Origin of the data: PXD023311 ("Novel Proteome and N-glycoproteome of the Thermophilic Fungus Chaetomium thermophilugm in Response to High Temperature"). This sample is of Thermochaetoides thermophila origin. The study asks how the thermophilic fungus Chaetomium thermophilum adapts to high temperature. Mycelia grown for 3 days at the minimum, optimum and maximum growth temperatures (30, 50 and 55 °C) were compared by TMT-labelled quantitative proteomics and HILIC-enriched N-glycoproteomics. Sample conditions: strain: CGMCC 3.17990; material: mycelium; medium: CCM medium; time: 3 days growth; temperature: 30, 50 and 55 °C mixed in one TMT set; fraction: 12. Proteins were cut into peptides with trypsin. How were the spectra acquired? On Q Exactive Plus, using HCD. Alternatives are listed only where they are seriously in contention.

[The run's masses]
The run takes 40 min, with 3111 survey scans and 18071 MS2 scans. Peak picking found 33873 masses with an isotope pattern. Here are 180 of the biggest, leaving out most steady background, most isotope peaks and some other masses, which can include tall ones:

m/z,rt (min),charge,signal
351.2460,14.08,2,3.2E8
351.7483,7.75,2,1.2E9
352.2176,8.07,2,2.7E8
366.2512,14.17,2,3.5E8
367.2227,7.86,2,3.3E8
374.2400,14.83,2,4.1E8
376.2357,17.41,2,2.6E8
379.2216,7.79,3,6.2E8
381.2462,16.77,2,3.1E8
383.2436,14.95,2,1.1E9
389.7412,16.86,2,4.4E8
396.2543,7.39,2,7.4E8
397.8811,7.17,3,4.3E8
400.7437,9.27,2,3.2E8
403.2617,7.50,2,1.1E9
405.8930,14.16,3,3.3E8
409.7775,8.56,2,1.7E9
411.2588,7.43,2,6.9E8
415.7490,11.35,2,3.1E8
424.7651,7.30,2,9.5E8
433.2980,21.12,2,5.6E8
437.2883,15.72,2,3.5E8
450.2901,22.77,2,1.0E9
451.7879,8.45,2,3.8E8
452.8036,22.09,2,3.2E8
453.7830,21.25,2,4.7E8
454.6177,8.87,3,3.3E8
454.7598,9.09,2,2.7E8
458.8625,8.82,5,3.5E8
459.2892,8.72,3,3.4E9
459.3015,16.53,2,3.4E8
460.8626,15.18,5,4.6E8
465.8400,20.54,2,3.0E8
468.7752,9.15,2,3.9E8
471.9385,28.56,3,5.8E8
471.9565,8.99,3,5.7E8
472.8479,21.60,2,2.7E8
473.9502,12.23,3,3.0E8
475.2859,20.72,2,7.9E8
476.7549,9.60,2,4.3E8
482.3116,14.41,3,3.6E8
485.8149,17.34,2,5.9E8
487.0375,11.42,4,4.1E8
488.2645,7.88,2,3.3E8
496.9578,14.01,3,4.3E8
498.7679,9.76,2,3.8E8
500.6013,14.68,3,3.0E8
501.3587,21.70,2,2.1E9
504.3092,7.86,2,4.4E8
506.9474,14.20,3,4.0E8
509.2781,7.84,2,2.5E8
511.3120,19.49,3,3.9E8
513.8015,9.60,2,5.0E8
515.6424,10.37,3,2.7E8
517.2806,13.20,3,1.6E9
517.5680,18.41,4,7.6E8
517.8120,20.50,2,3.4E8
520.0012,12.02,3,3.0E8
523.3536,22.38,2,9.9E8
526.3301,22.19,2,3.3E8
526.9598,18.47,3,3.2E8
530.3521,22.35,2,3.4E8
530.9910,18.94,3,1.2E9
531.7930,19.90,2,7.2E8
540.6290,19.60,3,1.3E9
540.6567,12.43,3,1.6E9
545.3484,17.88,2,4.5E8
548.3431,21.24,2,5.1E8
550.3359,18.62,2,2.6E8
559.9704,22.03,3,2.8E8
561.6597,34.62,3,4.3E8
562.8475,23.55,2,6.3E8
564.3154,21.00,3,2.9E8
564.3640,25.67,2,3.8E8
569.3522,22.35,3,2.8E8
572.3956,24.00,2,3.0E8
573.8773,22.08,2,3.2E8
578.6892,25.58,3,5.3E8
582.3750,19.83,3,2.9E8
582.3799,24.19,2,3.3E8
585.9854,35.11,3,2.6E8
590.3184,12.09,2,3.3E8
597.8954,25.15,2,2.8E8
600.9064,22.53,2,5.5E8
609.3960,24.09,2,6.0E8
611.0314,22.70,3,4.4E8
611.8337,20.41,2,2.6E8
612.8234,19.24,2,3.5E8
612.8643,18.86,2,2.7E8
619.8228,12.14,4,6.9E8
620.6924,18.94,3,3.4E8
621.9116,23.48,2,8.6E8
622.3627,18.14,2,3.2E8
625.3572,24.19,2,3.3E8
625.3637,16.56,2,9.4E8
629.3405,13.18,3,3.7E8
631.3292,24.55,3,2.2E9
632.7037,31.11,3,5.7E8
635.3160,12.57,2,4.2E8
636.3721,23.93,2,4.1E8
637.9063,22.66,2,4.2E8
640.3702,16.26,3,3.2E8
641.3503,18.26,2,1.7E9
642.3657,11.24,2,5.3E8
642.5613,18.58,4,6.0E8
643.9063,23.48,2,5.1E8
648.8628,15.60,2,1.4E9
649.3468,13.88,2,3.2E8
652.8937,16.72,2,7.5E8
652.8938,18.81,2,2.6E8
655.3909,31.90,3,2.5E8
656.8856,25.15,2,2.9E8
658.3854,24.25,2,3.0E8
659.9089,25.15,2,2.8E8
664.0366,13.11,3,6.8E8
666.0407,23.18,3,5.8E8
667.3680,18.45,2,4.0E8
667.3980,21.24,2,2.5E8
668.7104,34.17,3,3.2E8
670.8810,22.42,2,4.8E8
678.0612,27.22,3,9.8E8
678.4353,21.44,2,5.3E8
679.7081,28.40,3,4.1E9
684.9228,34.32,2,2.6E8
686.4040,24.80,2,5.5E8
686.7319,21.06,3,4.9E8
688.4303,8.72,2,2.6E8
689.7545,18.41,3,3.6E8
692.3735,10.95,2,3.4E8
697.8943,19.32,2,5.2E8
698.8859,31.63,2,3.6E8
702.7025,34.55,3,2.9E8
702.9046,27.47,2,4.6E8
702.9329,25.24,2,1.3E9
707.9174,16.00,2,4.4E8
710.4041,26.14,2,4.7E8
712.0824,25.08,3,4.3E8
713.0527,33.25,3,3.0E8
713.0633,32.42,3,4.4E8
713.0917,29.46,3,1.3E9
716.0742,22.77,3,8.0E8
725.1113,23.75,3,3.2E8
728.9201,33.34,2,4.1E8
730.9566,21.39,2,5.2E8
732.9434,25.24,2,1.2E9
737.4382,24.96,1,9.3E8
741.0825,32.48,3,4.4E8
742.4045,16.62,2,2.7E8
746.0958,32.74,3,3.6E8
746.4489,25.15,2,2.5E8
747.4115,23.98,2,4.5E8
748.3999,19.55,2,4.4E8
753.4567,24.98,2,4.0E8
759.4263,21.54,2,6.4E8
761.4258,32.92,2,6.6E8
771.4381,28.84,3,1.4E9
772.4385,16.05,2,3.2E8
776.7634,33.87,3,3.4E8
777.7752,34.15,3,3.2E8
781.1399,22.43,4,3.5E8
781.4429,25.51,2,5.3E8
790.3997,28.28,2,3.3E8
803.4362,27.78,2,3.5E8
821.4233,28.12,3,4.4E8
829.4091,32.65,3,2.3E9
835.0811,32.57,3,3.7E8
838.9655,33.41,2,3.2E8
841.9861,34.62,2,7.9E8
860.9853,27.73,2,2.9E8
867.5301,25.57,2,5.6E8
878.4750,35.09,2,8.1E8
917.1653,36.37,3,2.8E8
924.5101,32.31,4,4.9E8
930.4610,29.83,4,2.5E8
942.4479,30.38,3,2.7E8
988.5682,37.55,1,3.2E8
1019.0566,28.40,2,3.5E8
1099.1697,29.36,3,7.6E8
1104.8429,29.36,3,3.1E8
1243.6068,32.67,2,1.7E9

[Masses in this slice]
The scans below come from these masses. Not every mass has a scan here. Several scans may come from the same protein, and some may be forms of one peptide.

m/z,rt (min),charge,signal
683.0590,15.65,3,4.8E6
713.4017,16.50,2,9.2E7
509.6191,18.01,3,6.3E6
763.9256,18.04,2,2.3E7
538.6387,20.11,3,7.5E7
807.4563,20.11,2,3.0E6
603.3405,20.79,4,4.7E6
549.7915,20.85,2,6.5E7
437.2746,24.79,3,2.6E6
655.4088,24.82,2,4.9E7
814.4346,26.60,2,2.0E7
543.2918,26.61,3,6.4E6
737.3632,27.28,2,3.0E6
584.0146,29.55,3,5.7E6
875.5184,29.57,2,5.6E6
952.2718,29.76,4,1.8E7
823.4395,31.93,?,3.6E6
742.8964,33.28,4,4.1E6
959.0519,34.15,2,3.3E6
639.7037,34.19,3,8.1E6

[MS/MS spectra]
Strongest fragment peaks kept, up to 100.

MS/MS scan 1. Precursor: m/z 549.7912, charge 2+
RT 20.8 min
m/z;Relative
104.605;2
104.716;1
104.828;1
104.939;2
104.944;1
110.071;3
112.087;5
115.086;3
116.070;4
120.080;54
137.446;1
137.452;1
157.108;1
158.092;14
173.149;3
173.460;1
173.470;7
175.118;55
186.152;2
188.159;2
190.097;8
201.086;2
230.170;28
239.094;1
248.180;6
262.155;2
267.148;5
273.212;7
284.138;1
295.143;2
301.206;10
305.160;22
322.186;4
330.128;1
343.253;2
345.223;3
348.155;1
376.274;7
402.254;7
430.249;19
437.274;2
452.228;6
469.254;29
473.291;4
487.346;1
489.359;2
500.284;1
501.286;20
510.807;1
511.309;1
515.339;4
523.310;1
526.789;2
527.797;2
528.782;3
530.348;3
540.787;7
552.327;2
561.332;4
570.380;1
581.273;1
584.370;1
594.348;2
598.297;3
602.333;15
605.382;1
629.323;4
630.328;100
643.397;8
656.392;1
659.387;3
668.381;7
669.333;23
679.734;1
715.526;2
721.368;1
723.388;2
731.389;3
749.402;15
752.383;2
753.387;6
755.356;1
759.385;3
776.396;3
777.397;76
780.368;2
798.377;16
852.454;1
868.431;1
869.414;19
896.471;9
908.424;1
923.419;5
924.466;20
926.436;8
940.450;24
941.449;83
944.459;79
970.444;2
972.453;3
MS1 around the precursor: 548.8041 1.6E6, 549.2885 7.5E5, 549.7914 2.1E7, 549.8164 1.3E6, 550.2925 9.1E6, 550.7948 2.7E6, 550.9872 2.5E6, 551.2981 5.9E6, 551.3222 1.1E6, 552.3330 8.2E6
Ion assignments: y1 (175.118); y2 (322.186); y3 (469.254); y4 (598.297); y5 (669.333); y6 (798.377); b1 (301.206); b2 (430.249); b3 (501.286); b4 (630.328); b5 (777.397); b6 (924.466); y1-H2O (157.108); y1-NH3 (158.092); y2-NH3 (305.160); y3-NH3 (452.228); y4-NH3 (581.273); y6-H2O (780.368); b5-H2O (759.385); a1 (273.212); a2 (402.254); a3 (473.291); a4 (602.333); a5 (749.402); a6 (896.471); precursor-H2O++ (540.787); int(EA) (201.086); int(FF-CO) (267.148); int(FF) (295.143); int(EAE) (330.128); int(AEF) (348.155); imm(R-NH3) (112.087); imm(F) (120.080); tag ion (230.170)
Peptide: [TMT6plex]-AEAEFFR
Estimated probability: 0.99
Source protein: dynamin GTPase (CTHT_0059440, G0SER5, Chaetomium thermophilum)

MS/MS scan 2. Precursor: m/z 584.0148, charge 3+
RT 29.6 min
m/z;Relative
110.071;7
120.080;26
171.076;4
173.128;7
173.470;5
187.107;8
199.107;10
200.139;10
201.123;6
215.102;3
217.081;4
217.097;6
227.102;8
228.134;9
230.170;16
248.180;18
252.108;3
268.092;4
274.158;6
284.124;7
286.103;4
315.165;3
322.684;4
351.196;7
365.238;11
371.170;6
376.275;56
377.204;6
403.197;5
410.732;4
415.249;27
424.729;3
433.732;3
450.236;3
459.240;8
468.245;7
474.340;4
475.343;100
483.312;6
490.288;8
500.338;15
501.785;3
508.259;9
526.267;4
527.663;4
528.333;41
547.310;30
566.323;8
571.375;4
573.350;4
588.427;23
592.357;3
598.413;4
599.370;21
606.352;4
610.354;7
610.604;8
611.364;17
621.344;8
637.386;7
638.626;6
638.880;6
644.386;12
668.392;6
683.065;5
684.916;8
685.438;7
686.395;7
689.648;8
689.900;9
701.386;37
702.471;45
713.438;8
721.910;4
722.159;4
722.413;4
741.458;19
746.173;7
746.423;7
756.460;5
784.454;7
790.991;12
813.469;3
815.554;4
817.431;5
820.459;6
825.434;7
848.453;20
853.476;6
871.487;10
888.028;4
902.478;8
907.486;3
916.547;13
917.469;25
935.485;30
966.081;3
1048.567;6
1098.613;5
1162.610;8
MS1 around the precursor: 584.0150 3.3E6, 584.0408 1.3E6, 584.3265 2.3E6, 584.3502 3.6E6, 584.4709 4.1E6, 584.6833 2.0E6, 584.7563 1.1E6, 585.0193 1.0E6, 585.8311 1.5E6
Ion assignments: y1 (376.275); y2 (475.343); y3 (588.427); y4 (702.471); y5 (815.554); b1 (377.204); b2 (490.288); b3 (547.310); b5 (701.386); b6 (848.453); b7 (935.485); b8 (1048.567); b9 (1162.610); y4-NH3 (685.438); b3-CH4SO (483.312); b5-CH4SO (637.386); b6-CH4SO (784.454); b7-CH4SO (871.487); b7-H2O (917.469); b9-CH4SO (1098.613); a6 (820.459); a7 (907.486); int(SI-CO) (173.128); int(IN-CO) (200.139); int(SI) (201.123); int(IN) (228.134); int(SIN) (315.165); imm(F) (120.080); tag ion (230.170)
Peptide: [TMT6plex]-M[Oxidation]LGPGFSINIVK[TMT6plex]
Estimated probability: 0.99
Source protein: Ribonuclease III-like protein (CTHT_0050320, G0SCV2, Chaetomium thermophilum)

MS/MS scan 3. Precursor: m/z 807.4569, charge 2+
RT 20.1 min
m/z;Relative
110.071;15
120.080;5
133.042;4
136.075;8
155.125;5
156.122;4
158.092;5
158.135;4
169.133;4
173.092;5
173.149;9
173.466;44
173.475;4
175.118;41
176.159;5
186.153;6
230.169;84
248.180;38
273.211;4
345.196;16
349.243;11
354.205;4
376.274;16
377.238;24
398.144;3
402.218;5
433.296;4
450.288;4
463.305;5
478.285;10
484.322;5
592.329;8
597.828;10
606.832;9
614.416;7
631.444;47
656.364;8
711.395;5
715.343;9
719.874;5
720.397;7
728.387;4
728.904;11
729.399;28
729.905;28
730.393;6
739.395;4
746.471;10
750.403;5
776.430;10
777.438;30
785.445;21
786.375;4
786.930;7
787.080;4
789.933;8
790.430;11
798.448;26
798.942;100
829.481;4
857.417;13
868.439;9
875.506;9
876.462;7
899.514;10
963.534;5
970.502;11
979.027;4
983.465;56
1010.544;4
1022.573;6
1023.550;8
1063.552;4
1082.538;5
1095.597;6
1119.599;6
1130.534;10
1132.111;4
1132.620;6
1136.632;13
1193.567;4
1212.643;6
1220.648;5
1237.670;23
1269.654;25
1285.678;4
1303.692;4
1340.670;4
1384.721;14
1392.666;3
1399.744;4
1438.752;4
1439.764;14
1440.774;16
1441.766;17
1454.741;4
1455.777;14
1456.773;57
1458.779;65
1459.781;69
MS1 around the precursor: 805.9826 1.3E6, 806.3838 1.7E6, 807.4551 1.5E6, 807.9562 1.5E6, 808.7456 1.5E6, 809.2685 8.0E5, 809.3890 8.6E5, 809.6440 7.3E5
Ion assignments: y1 (175.118); y3 (631.444); y4 (746.471); y5 (875.506); y6 (1022.573); y7 (1136.632); y8 (1237.670); b1 (377.238); b2 (478.285); b3 (592.329); b4 (739.395); b5 (868.439); b6 (983.465); b7 (1082.538); b8++ (720.397); y1-NH3 (158.092); y3-NH3 (614.416); y7-NH3 (1119.599); y8-NH3 (1220.648); b8-H2O++ (711.395); a1 (349.243); a2 (450.288); precursor-H2O++ (798.448); precursor-NH3++ (798.942); imm(F) (120.080); tag ion (230.169)
Peptide: [TMT6plex]-FTNFEDVK[TMT6plex]R
Estimated probability: 0.99
Source protein: dynamin GTPase (CTHT_0059440, G0SER5, Chaetomium thermophilum)

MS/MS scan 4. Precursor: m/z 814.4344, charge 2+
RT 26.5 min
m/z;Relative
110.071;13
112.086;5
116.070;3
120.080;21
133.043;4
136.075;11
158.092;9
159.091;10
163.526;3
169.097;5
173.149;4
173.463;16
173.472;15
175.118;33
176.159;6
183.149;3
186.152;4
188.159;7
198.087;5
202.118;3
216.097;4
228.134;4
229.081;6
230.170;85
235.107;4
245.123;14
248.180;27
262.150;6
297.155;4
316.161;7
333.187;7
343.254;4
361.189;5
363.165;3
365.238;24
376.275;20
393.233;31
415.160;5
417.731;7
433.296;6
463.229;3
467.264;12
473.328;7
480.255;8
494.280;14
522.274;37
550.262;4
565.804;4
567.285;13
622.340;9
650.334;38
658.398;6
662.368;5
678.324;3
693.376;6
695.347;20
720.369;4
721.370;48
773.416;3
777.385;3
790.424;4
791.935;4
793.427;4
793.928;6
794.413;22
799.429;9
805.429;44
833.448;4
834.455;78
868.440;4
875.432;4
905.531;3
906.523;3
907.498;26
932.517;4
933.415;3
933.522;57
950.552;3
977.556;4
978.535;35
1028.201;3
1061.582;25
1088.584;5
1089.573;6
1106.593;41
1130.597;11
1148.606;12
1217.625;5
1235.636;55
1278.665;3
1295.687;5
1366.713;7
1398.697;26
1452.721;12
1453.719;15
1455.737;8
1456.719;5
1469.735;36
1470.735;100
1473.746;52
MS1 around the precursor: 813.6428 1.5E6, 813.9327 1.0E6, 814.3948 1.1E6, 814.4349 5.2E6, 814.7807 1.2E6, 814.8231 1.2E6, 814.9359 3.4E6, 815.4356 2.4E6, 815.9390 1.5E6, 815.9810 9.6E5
Ion assignments: y1 (175.118); y2 (262.150); y3 (333.187); y4 (480.255); y5 (567.285); y6 (695.347); y7 (794.413); y8 (907.498); y9 (978.535); y10 (1106.593); y11 (1235.636); b1 (393.233); b2 (522.274); b3 (650.334); b4 (721.370); b5 (834.455); b6 (933.522); b7 (1061.582); b8 (1148.606); b9 (1295.687); b10 (1366.713); y1-NH3 (158.092); y2-NH3 (245.123); y3-NH3 (316.161); y4-NH3 (463.229); y5-NH3 (550.262); y6-NH3 (678.324); y7-NH3 (777.385); y10-H2O (1088.584); y10-NH3 (1089.573); y11-H2O (1217.625); b8-H2O (1130.597); b9-NH3 (1278.665); a1 (365.238); a2 (494.280); a3 (622.340); a4 (693.376); a6 (905.531); precursor-H2O++ (805.429); int(QS-H2O) (198.087); int(QS) (216.097); int(VQ) (228.134); int(SF) (235.107); int(QSF) (363.165); imm(R-NH3) (112.086); imm(F) (120.080); imm(Y) (136.075); tag ion (230.170)
Peptide: [TMT6plex]-YEQALVQSFASR
Estimated probability: 0.99
Source protein: 6-phosphogluconolactonase (CTHT_0025400, G0S5Y8, Chaetomium thermophilum)

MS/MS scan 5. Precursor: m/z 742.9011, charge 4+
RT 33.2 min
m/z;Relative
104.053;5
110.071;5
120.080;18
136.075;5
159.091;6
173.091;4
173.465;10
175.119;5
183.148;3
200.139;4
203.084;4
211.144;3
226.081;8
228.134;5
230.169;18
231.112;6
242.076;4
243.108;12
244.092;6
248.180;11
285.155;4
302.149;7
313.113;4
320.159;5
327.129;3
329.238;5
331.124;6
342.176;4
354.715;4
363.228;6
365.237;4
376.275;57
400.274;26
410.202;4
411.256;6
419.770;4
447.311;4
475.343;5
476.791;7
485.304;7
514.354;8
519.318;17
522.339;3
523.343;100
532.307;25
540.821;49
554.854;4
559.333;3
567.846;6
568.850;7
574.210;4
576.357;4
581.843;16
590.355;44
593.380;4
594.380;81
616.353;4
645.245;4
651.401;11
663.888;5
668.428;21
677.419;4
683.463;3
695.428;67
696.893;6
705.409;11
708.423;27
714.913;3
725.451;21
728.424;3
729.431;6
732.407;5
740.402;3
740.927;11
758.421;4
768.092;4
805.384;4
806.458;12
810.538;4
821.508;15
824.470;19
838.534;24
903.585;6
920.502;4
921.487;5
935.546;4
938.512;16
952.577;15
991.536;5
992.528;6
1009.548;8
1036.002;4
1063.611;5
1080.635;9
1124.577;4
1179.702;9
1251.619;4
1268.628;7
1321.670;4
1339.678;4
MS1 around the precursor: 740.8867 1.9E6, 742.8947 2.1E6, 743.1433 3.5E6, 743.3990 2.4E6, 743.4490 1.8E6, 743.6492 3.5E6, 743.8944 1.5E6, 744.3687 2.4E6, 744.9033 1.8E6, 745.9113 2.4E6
Ion assignments: -
Peptide: none found

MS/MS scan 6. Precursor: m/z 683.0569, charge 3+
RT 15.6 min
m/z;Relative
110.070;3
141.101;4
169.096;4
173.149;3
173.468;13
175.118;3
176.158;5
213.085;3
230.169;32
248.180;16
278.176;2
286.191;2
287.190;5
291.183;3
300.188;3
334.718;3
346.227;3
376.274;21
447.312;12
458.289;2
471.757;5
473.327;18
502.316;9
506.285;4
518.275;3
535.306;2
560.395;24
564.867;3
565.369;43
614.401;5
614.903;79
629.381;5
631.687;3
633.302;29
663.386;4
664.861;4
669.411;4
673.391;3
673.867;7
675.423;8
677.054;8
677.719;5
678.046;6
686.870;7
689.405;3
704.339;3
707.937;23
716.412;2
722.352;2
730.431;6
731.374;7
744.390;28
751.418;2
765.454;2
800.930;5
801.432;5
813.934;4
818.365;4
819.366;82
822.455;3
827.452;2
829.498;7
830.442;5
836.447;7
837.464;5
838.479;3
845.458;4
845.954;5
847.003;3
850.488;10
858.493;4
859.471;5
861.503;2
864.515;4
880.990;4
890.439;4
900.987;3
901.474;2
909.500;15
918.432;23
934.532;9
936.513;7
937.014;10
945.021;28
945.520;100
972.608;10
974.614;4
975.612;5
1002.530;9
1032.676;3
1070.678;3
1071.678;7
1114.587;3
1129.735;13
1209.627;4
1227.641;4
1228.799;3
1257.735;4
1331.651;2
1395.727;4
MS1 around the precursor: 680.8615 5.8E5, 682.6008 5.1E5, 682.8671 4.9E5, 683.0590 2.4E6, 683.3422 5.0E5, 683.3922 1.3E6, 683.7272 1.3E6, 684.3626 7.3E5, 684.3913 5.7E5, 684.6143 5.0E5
Ion assignments: y1 (376.274); y2 (447.312); y3 (560.395); y4 (675.423); y5 (1032.676); y6 (1129.735); y6++ (565.369); y7 (1228.799); y7++ (614.903); y9++ (707.937); y10++ (765.454); y13++ (880.990); b1 (287.190); b4 (518.275); b5 (633.302); b6 (704.339); b7 (819.366); b8 (918.432); b10++ (686.870); b11++ (744.390); b12++ (800.930); b13++ (836.447); a2 (346.227); a8 (890.439); precursor-H2O+++ (677.054); int(DVPK[TMT6plex]) (669.411); tag ion (230.169); b12++ M+1 (801.432)
Peptide: [TMT6plex]-GSGSDADVPK[TMT6plex]DLAK[TMT6plex]
Estimated probability: 0.99
Source protein: Phosphotransferase (CTHT_0057190, G0SCG9, Chaetomium thermophilum)

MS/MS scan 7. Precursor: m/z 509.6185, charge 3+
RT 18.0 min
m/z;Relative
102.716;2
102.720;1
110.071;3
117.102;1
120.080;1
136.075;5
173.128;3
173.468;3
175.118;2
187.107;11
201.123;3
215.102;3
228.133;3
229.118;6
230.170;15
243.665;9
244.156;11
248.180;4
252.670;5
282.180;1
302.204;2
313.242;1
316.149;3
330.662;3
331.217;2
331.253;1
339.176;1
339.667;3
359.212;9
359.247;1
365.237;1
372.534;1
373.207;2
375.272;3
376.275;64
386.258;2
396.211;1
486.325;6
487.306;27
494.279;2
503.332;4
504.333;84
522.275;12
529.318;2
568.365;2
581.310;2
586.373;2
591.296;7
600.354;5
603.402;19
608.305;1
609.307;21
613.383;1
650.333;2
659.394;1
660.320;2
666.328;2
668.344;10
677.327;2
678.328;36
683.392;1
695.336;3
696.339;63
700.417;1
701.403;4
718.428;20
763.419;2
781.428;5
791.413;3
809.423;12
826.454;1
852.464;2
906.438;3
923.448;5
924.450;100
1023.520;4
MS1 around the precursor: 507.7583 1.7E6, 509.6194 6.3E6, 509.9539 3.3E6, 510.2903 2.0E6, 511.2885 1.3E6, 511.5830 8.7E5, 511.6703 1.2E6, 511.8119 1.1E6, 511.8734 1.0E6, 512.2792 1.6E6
Ion assignments: y1 (376.275); y2 (504.333); y2++ (252.670); y3 (603.402); y3++ (302.204); y4 (718.428); b1 (359.212); b2 (522.275); b3 (609.307); b4 (696.339); b5 (809.423); b6 (924.450); b7 (1023.520); y1-NH3 (359.247); y2-H2O (486.325); y2-NH3 (487.306); y2-NH3++ (244.156); y3-NH3 (586.373); y4-H2O (700.417); y4-NH3 (701.403); b3-H2O (591.296); b4-H2O (678.328); b5-H2O (791.413); b6-H2O (906.438); a1 (331.217); a2 (494.279); a3 (581.310); a4 (668.344); a5 (781.428); int(SL-CO) (173.128); int(DV-CO) (187.107); int(SL) (201.123); int(DV) (215.102); int(VQ) (228.133); int(LD) (229.118); int(SLD) (316.149); imm(Y) (136.075); tag ion (230.170)
Peptide: [TMT6plex]-EYSSLDVQK[TMT6plex]
Estimated probability: 0.99
Source protein: NAD(P)-binding domain-containing protein (CTHT_0031900, G0S4W4, Chaetomium thermophilum)

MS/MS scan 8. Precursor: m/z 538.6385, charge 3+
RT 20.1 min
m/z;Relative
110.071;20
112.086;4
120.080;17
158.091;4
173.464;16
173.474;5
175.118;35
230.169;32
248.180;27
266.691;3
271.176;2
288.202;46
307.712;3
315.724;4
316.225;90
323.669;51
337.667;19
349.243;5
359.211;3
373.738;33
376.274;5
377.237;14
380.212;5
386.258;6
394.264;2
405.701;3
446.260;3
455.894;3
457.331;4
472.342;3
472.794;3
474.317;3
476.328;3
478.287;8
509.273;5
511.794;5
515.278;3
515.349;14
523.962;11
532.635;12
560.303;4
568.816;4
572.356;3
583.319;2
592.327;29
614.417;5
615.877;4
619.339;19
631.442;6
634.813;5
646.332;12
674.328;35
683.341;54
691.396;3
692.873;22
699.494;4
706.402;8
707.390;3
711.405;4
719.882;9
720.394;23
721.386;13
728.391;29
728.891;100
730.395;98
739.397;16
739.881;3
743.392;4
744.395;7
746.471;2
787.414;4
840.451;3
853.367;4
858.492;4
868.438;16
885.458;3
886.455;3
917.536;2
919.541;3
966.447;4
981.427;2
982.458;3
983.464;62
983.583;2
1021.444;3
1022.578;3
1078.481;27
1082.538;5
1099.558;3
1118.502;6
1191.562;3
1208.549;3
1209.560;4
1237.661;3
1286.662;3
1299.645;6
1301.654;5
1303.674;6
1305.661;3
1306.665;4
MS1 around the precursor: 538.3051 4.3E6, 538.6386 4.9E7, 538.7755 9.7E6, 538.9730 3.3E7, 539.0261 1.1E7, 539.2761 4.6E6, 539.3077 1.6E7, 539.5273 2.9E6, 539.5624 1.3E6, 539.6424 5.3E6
Same neutral mass as scan 3, in a different charge state and at about the same time. Shared peaks include scan 3's b6, b7, b8++, y1, y3, y4, y6 and y8.
Ion assignments: y1 (175.118); y2++ (266.691); y3 (631.442); y3++ (316.225); y4 (746.471); y4++ (373.738); y6 (1022.578); y6++ (511.794); y7++ (568.816); y8 (1237.661); y8++ (619.339); b1 (377.237); b2 (478.287); b3 (592.327); b4 (739.397); b5 (868.438); b6 (983.464); b7 (1082.538); b8++ (720.394); y1-NH3 (158.091); y2-NH3 (515.349); y3-NH3 (614.417); y3-NH3++ (307.712); y5-NH3 (858.492); y7-NH3++ (560.303); b4-H2O (721.386); b6-NH3 (966.447); a1 (349.243); a4 (711.405); precursor-H2O+++ (532.635); int(DVK[TMT6plex]) (572.356); imm(R-NH3) (112.086); imm(F) (120.080); tag ion (230.169)
Peptide: [TMT6plex]-FTNFEDVK[TMT6plex]R
Estimated probability: 0.99
Source protein: dynamin GTPase (CTHT_0059440, G0SER5, Chaetomium thermophilum)

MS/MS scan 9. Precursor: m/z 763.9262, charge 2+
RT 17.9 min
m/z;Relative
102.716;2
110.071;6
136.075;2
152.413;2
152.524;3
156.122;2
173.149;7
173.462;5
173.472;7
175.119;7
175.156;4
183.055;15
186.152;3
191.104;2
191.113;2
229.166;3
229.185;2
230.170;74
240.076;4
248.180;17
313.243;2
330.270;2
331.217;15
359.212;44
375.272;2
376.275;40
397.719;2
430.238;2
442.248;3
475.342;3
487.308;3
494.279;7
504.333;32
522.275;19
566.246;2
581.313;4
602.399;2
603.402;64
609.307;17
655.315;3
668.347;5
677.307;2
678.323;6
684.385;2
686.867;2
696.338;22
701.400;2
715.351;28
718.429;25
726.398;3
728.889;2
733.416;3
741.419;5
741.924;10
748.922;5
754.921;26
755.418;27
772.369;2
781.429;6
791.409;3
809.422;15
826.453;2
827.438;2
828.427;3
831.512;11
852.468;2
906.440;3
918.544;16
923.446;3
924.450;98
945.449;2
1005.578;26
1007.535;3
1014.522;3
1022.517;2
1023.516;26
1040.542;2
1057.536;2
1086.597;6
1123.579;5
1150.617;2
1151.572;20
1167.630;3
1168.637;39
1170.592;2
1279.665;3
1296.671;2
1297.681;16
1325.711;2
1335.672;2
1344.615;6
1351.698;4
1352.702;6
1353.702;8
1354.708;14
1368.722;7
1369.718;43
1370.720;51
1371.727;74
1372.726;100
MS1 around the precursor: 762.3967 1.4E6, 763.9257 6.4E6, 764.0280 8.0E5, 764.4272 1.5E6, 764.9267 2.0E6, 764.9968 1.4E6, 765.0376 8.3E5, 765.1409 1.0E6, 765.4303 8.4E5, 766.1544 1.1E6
The same neutral mass as scan 7, at another charge and at about the same time. Shared peaks include that scan's b4, b5, b6, b7, y1, y2, y3 and y4.
Ion assignments: y1 (376.275); y2 (504.333); y3 (603.402); y4 (718.429); y5 (831.512); y6 (918.544); y7 (1005.578); y8 (1168.637); b1 (359.212); b2 (522.275); b3 (609.307); b4 (696.338); b5 (809.422); b6 (924.450); b7 (1023.516); b8 (1151.572); y2-NH3 (487.308); y4-NH3 (701.400); y8-H2O (1150.617); b4-H2O (678.323); b5-H2O (791.409); b6-H2O (906.440); a1 (331.217); a2 (494.279); a3 (581.313); a4 (668.347); a5 (781.429); a8 (1123.579); precursor-H2O++ (754.921); precursor-NH3++ (755.418); imm(Y) (136.075); tag ion (230.170)
Peptide: [TMT6plex]-EYSSLDVQK[TMT6plex]
Estimated probability: 0.99
Source protein: NAD(P)-binding domain-containing protein (CTHT_0031900, G0S4W4, Chaetomium thermophilum)

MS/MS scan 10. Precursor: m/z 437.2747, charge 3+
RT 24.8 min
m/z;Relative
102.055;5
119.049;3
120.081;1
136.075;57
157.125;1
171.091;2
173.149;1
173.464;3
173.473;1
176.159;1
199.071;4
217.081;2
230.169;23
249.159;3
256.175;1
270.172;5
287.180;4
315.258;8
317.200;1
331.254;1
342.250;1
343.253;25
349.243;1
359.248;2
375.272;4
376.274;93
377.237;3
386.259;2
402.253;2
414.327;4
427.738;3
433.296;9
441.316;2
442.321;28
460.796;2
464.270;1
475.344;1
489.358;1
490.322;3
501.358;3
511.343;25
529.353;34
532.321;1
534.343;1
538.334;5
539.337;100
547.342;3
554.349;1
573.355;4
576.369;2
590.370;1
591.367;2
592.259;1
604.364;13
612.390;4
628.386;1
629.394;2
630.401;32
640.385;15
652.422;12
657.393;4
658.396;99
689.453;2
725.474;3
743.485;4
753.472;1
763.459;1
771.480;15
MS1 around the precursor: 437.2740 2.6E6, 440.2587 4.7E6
Ion assignments: y1 (376.274); y2 (539.337); y2++ (270.172); y3 (652.422); b1 (343.253); b2 (442.321); b3 (529.353); b4 (658.396); b5 (771.480); y1-NH3 (359.248); y4-H2O (763.459); b3-H2O (511.343); b4-H2O (640.385); b5-H2O (753.472); a1 (315.258); a2 (414.327); a3 (501.358); a4 (630.401); a5 (743.485); int(SE-H2O) (199.071); int(SE) (217.081); imm(E) (102.055); imm(Y) (136.075); tag ion (230.169)
Peptide: [TMT6plex]-LVSELYK[TMT6plex]
Estimated probability: 0.98
Source protein: dynamin GTPase (CTHT_0059440, G0SER5, Chaetomium thermophilum)

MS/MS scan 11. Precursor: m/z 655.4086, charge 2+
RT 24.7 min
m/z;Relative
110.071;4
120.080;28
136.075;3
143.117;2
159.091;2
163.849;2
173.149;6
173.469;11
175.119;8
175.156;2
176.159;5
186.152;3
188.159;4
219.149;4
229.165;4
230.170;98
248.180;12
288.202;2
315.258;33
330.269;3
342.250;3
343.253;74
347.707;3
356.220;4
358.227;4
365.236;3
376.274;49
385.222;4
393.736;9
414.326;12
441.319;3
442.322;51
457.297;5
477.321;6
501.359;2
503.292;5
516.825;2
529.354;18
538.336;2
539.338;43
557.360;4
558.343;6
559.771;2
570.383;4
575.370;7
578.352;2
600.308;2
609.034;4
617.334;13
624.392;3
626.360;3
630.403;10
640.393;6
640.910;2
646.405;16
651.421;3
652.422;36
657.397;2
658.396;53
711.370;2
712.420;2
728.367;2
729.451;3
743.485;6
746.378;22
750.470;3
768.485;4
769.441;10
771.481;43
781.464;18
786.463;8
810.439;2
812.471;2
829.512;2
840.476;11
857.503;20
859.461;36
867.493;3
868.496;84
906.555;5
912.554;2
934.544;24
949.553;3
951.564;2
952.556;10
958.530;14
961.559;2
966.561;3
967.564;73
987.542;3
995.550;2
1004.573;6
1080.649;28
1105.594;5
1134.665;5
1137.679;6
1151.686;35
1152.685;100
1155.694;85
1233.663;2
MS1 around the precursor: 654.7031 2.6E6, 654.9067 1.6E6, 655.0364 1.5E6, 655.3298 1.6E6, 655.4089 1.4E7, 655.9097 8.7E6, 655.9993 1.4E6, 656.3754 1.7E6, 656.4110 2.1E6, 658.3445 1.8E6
The same neutral mass as scan 10, in a different charge state and at about the same time. Recurring here: scan 10's b1, b2, b3, b4, b5, y1, y2 and y3.
Ion assignments: y1 (376.274); y2 (539.338); y3 (652.422); y4 (781.464); y5 (868.496); y6 (967.564); b1 (343.253); b2 (442.322); b3 (529.354); b4 (658.396); b5 (771.481); b6 (934.544); y6-H2O (949.553); a1 (315.258); a2 (414.326); a3 (501.359); a4 (630.403); a5 (743.485); precursor-H2O++ (646.405); imm(Y) (136.075); tag ion (230.170)
Peptide: [TMT6plex]-LVSELYK[TMT6plex]
Estimated probability: 0.99
Source protein: dynamin GTPase (CTHT_0059440, G0SER5, Chaetomium thermophilum)

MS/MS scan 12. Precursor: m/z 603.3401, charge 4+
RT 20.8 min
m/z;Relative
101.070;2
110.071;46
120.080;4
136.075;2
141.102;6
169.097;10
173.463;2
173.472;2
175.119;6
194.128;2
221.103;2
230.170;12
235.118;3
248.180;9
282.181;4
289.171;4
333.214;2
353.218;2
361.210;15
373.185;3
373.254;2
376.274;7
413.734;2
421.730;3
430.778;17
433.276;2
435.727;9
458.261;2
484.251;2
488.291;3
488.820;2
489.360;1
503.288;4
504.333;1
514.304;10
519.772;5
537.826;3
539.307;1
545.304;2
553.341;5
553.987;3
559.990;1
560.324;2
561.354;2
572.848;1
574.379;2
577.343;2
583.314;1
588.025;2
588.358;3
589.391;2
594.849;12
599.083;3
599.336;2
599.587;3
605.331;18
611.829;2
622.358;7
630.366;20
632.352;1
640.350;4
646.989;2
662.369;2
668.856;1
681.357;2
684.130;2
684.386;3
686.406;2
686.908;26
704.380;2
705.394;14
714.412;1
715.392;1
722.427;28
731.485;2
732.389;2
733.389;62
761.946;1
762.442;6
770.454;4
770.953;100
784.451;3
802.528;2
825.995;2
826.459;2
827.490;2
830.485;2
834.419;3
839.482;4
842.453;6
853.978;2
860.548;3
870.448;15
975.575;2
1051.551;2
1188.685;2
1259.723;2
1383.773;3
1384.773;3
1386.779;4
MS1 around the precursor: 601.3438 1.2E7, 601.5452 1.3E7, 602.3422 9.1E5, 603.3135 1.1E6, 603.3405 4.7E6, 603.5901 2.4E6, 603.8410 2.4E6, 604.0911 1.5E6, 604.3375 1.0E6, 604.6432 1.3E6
Ion assignments: y1 (175.119); y4 (503.288); y5 (860.548); y5++ (430.778); y6 (975.575); y6++ (488.291); y7++ (537.826); y8 (1188.685); y8++ (594.849); y9 (1259.723); y9++ (630.366); y10++ (686.908); y11++ (722.427); y12++ (770.953); y12+++ (514.304); y13++ (839.482); y13+++ (559.990); b1 (361.210); b2 (458.261); b3 (605.331); b4 (733.389); b5 (870.448); b5++ (435.727); b6++ (484.251); b7++ (519.772); b9++ (611.829); b10++ (668.856); y3-NH3 (373.185); y12-H2O++ (761.946); y12-NH3++ (762.442); a1 (333.214); a4 (705.394); a5 (842.453); precursor-NH3++++ (599.083); int(PA-CO) (141.102); int(PA) (169.097); int(HP) (235.118); int(PAL) (282.181); int(PALA) (353.218); int(NVDK[TMT6plex]) (686.406); imm(Q) (101.070); imm(H) (110.071); imm(F) (120.080); tag ion (230.170); y13+++ M+1 (560.324); precursor-NH3++++ M+1 (599.336); precursor-NH3++++ M+2 (599.587)
Peptide: [TMT6plex]-MPFQHPALANVDK[TMT6plex]LNTR
Estimated probability: 0.99
Source protein: Ribonuclease III-like protein (CTHT_0050320, G0SCV2, Chaetomium thermophilum)

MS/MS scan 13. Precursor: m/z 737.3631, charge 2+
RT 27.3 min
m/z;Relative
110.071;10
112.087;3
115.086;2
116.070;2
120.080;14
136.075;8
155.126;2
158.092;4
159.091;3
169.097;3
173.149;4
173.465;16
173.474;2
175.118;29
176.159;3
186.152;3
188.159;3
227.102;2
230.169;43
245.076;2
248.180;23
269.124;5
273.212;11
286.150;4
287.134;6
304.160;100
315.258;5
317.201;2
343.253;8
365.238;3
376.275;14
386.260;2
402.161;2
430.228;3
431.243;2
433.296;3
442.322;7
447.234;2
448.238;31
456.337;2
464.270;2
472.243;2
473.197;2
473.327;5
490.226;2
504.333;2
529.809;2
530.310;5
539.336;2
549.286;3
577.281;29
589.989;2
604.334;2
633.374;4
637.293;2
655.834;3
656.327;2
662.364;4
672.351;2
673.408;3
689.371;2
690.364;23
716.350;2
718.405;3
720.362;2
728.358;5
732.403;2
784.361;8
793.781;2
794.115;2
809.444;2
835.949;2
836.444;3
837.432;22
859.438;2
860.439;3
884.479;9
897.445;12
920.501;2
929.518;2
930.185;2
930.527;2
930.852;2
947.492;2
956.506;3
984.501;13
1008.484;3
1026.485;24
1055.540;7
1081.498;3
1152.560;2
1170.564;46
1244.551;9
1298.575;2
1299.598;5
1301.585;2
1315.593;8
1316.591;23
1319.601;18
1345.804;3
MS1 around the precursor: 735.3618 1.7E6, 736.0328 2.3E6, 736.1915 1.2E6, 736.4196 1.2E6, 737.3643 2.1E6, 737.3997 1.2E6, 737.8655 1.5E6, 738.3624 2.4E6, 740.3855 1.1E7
Ion assignments: y1 (175.118); y2 (304.160); y4 (490.226); y5 (637.293); y6 (784.361); y7 (897.445); y8 (1026.485); b1 (448.238); b2 (577.281); b3 (690.364); b4 (837.432); b5 (984.501); b6 (1055.540); b7 (1170.564); b8 (1299.598); y1-NH3 (158.092); y2-H2O (286.150); y2-NH3 (287.134); y3-NH3 (402.161); y4-NH3 (473.197); y8-H2O (1008.484); b3-H2O (672.351); b7-H2O (1152.560); a2 (549.286); a3 (662.364); a5 (956.506); precursor-H2O++ (728.358); int(DE) (245.076); imm(R-NH3) (112.087); imm(F) (120.080); imm(W) (159.091); tag ion (230.169)
Peptide: [TMT6plex]-W[Dioxidation]EIFFADER
Estimated probability: 0.90
Source protein: 6-phosphogluconolactonase (CTHT_0025400, G0S5Y8, Chaetomium thermophilum)

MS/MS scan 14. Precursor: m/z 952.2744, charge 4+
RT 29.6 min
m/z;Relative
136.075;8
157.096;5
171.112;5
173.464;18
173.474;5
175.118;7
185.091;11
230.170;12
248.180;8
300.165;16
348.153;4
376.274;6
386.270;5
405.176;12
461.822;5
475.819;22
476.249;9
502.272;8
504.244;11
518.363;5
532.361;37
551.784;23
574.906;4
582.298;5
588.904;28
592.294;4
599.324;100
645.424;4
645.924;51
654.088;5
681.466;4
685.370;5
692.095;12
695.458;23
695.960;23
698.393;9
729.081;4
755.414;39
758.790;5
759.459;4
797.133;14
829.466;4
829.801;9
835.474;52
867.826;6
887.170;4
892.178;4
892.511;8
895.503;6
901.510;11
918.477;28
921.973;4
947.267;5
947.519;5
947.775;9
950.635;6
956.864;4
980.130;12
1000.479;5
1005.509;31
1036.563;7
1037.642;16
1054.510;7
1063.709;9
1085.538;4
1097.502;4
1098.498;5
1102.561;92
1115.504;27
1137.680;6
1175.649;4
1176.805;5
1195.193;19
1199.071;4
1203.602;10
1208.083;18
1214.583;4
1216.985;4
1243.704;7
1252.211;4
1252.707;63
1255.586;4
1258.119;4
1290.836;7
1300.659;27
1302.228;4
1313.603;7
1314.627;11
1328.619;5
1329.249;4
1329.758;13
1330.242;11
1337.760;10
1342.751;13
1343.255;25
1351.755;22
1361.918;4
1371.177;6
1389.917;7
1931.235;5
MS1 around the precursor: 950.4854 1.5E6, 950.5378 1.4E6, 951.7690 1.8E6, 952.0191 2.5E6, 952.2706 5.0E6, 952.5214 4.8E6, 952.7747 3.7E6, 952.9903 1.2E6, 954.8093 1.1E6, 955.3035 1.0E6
Ion assignments: y1 (175.118); y5 (502.272); y6 (599.324); y6++ (300.165); y7 (698.393); y8 (755.414); y9 (918.477); y10 (1005.509); y11 (1102.561); y11++ (551.784); y12 (1203.602); y13 (1300.659); y21++ (1208.083); y23++ (1314.627); y24++ (1371.177); b1 (386.270); b6 (950.635); b6++ (475.819); b7 (1063.709); b7++ (532.361); b8 (1176.805); b8++ (588.904); b9 (1290.836); b9++ (645.924); b10 (1389.917); b10++ (695.458); b13++ (980.130); b14++ (1037.642); b14+++ (692.095); b16++ (1137.680); b16+++ (758.790); b17++ (1195.193); b17+++ (797.133); b18++ (1252.707); b18+++ (835.474); b19+++ (867.826); b20++ (1351.755); b20+++ (901.510); y6-NH3 (582.298); y11-NH3 (1085.538); y21-H2O++ (1199.071); b18-H2O++ (1243.704); b20-H2O++ (1342.751); b20-NH3++ (1343.255); a10 (1361.918); precursor-H2O++++ (947.267); precursor-NH3++++ (947.519); int(GV) (157.096); int(PS) (185.091); int(PSY) (348.153); int(PSYG) (405.176); int(PSYGV) (504.244); int(PK[TMT6plex]DD) (685.370); imm(Y) (136.075); tag ion (230.170); b10++ M+1 (695.960); precursor-NH3++++ M+1 (947.775)
Peptide: [TMT6plex]-RPLILQLINVPK[TMT6plex]DDAEDDPTPSYGVPGQAAR via the M+2 peak
Estimated probability: 0.99
Source protein: dynamin GTPase (CTHT_0059440, G0SER5, Chaetomium thermophilum)

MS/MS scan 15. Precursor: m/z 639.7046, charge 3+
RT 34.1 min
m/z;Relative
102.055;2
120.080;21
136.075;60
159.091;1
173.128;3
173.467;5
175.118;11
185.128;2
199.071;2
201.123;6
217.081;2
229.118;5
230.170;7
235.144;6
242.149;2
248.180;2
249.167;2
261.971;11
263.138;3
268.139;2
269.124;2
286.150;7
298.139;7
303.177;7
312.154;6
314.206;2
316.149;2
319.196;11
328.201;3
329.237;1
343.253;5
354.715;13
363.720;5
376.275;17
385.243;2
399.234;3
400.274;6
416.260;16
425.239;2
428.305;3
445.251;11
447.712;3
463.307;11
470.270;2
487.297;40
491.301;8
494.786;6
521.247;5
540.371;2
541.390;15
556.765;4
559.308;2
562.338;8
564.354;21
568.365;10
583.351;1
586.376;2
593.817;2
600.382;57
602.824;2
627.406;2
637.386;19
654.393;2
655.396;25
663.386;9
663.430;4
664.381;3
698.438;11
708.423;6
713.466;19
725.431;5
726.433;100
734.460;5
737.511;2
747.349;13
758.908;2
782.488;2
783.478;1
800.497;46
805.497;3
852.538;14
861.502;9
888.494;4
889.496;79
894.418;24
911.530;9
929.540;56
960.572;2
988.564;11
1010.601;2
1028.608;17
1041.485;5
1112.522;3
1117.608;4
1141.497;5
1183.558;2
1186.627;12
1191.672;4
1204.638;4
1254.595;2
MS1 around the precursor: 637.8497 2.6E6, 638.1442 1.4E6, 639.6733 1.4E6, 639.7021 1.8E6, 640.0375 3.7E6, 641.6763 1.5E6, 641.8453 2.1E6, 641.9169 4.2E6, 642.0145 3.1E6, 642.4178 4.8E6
Ion assignments: y1 (175.118); y2 (303.177); y3 (416.260); y4 (487.297); y5 (600.382); y6 (713.466); y7 (800.497); y8 (929.540); y9 (1028.608); y10 (1191.672); b1 (343.253); b2 (400.274); b4 (568.365); b5 (655.396); b6 (726.433); b7 (889.496); b8 (988.564); b9 (1117.608); b10 (1204.638); y2-NH3 (286.150); y3-NH3 (399.234); y4-NH3 (470.270); y5-NH3 (583.351); y7-H2O (782.488); y7-NH3 (783.478); y8-H2O (911.530); y9-H2O (1010.601); b5-H2O (637.386); b6-H2O (708.423); b10-H2O (1186.627); a4 (540.371); a6 (698.438); a7 (861.502); a8 (960.572); int(SL-CO) (173.128); int(IA) (185.128); int(ES-H2O) (199.071); int(SL) (201.123); int(ES) (217.081); int(VE) (229.118); int(YV-CO) (235.144); int(IQ) (242.149); int(YV) (263.138); int(VES-H2O) (298.139); int(SLI) (314.206); int(VES) (316.149); int(SLIA) (385.243); imm(E) (102.055); imm(Y) (136.075); tag ion (230.170)
Peptide: [TMT6plex]-LGPASAYVESLIAIQR
Estimated probability: 0.99
Source protein: dynamin GTPase (CTHT_0059440, G0SER5, Chaetomium thermophilum)
Apparently also in the isolation window: [TMT6plex]-SDWEFFAAAVTSK[TMT6plex], charge 3, m/z 639.68; its peaks: y1 (376.275); y2 (463.307); y3 (564.354); y5 (734.460); b4 (747.349); y6 (805.497); b5 (894.418); b6 (1041.485); b7 (1112.522); b8 (1183.558); b9 (1254.595)

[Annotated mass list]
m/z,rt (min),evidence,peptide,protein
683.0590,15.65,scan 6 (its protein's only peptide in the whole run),[TMT6plex]-GSGSDADVPK[TMT6plex]DLAK[TMT6plex],Phosphotransferase (G0SCG9) (rests on one peptide)
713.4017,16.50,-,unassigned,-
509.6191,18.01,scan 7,[TMT6plex]-EYSSLDVQK[TMT6plex],NAD(P)-binding domain-containing protein (G0S4W4)
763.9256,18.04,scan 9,[TMT6plex]-EYSSLDVQK[TMT6plex],NAD(P)-binding domain-containing protein (G0S4W4)
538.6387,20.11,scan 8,[TMT6plex]-FTNFEDVK[TMT6plex]R,dynamin GTPase (G0SER5)
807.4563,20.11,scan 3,[TMT6plex]-FTNFEDVK[TMT6plex]R,dynamin GTPase (G0SER5)
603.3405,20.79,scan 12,[TMT6plex]-MPFQHPALANVDK[TMT6plex]LNTR,Ribonuclease III-like protein (G0SCV2)
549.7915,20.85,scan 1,[TMT6plex]-AEAEFFR,dynamin GTPase (G0SER5)
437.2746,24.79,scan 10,[TMT6plex]-LVSELYK[TMT6plex],dynamin GTPase (G0SER5)
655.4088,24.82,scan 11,[TMT6plex]-LVSELYK[TMT6plex],dynamin GTPase (G0SER5)
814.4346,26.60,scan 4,[TMT6plex]-YEQALVQSFASR,6-phosphogluconolactonase (G0S5Y8)
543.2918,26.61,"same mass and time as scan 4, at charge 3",[TMT6plex]-YEQALVQSFASR,6-phosphogluconolactonase (G0S5Y8)
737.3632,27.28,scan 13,[TMT6plex]-W[Dioxidation]EIFFADER,6-phosphogluconolactonase (G0S5Y8)
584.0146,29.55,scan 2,[TMT6plex]-M[Oxidation]LGPGFSINIVK[TMT6plex],Ribonuclease III-like protein (G0SCV2)
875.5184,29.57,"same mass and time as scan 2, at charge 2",[TMT6plex]-M[Oxidation]LGPGFSINIVK[TMT6plex],Ribonuclease III-like protein (G0SCV2)
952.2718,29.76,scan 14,[TMT6plex]-RPLILQLINVPK[TMT6plex]DDAEDDPTPSYGVPGQAAR via the M+2 peak,dynamin GTPase (G0SER5)
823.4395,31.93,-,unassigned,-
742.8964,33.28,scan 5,unassigned,-
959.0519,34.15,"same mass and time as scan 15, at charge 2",[TMT6plex]-LGPASAYVESLIAIQR,dynamin GTPase (G0SER5)
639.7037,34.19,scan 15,[TMT6plex]-LGPASAYVESLIAIQR,dynamin GTPase (G0SER5)

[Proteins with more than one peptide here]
- Scans 1, 3, 8, 10, 11, 14 and 15: 5 peptides of dynamin GTPase (CTHT_0059440, G0SER5, Chaetomium thermophilum). These scans cover residues 66-96, 110-118, 259-265, 474-489 and 743-749 of its 788 residues.
- Scans 2 and 12: 2 peptides of Ribonuclease III-like protein (CTHT_0050320, G0SCV2, Chaetomium thermophilum). These scans cover residues 72-83 and 175-191 of its 539 residues.
- Scans 4 and 13: 2 peptides of 6-phosphogluconolactonase (CTHT_0025400, G0S5Y8, Chaetomium thermophilum). These scans cover residues 71-79 and 128-139 of its 261 residues.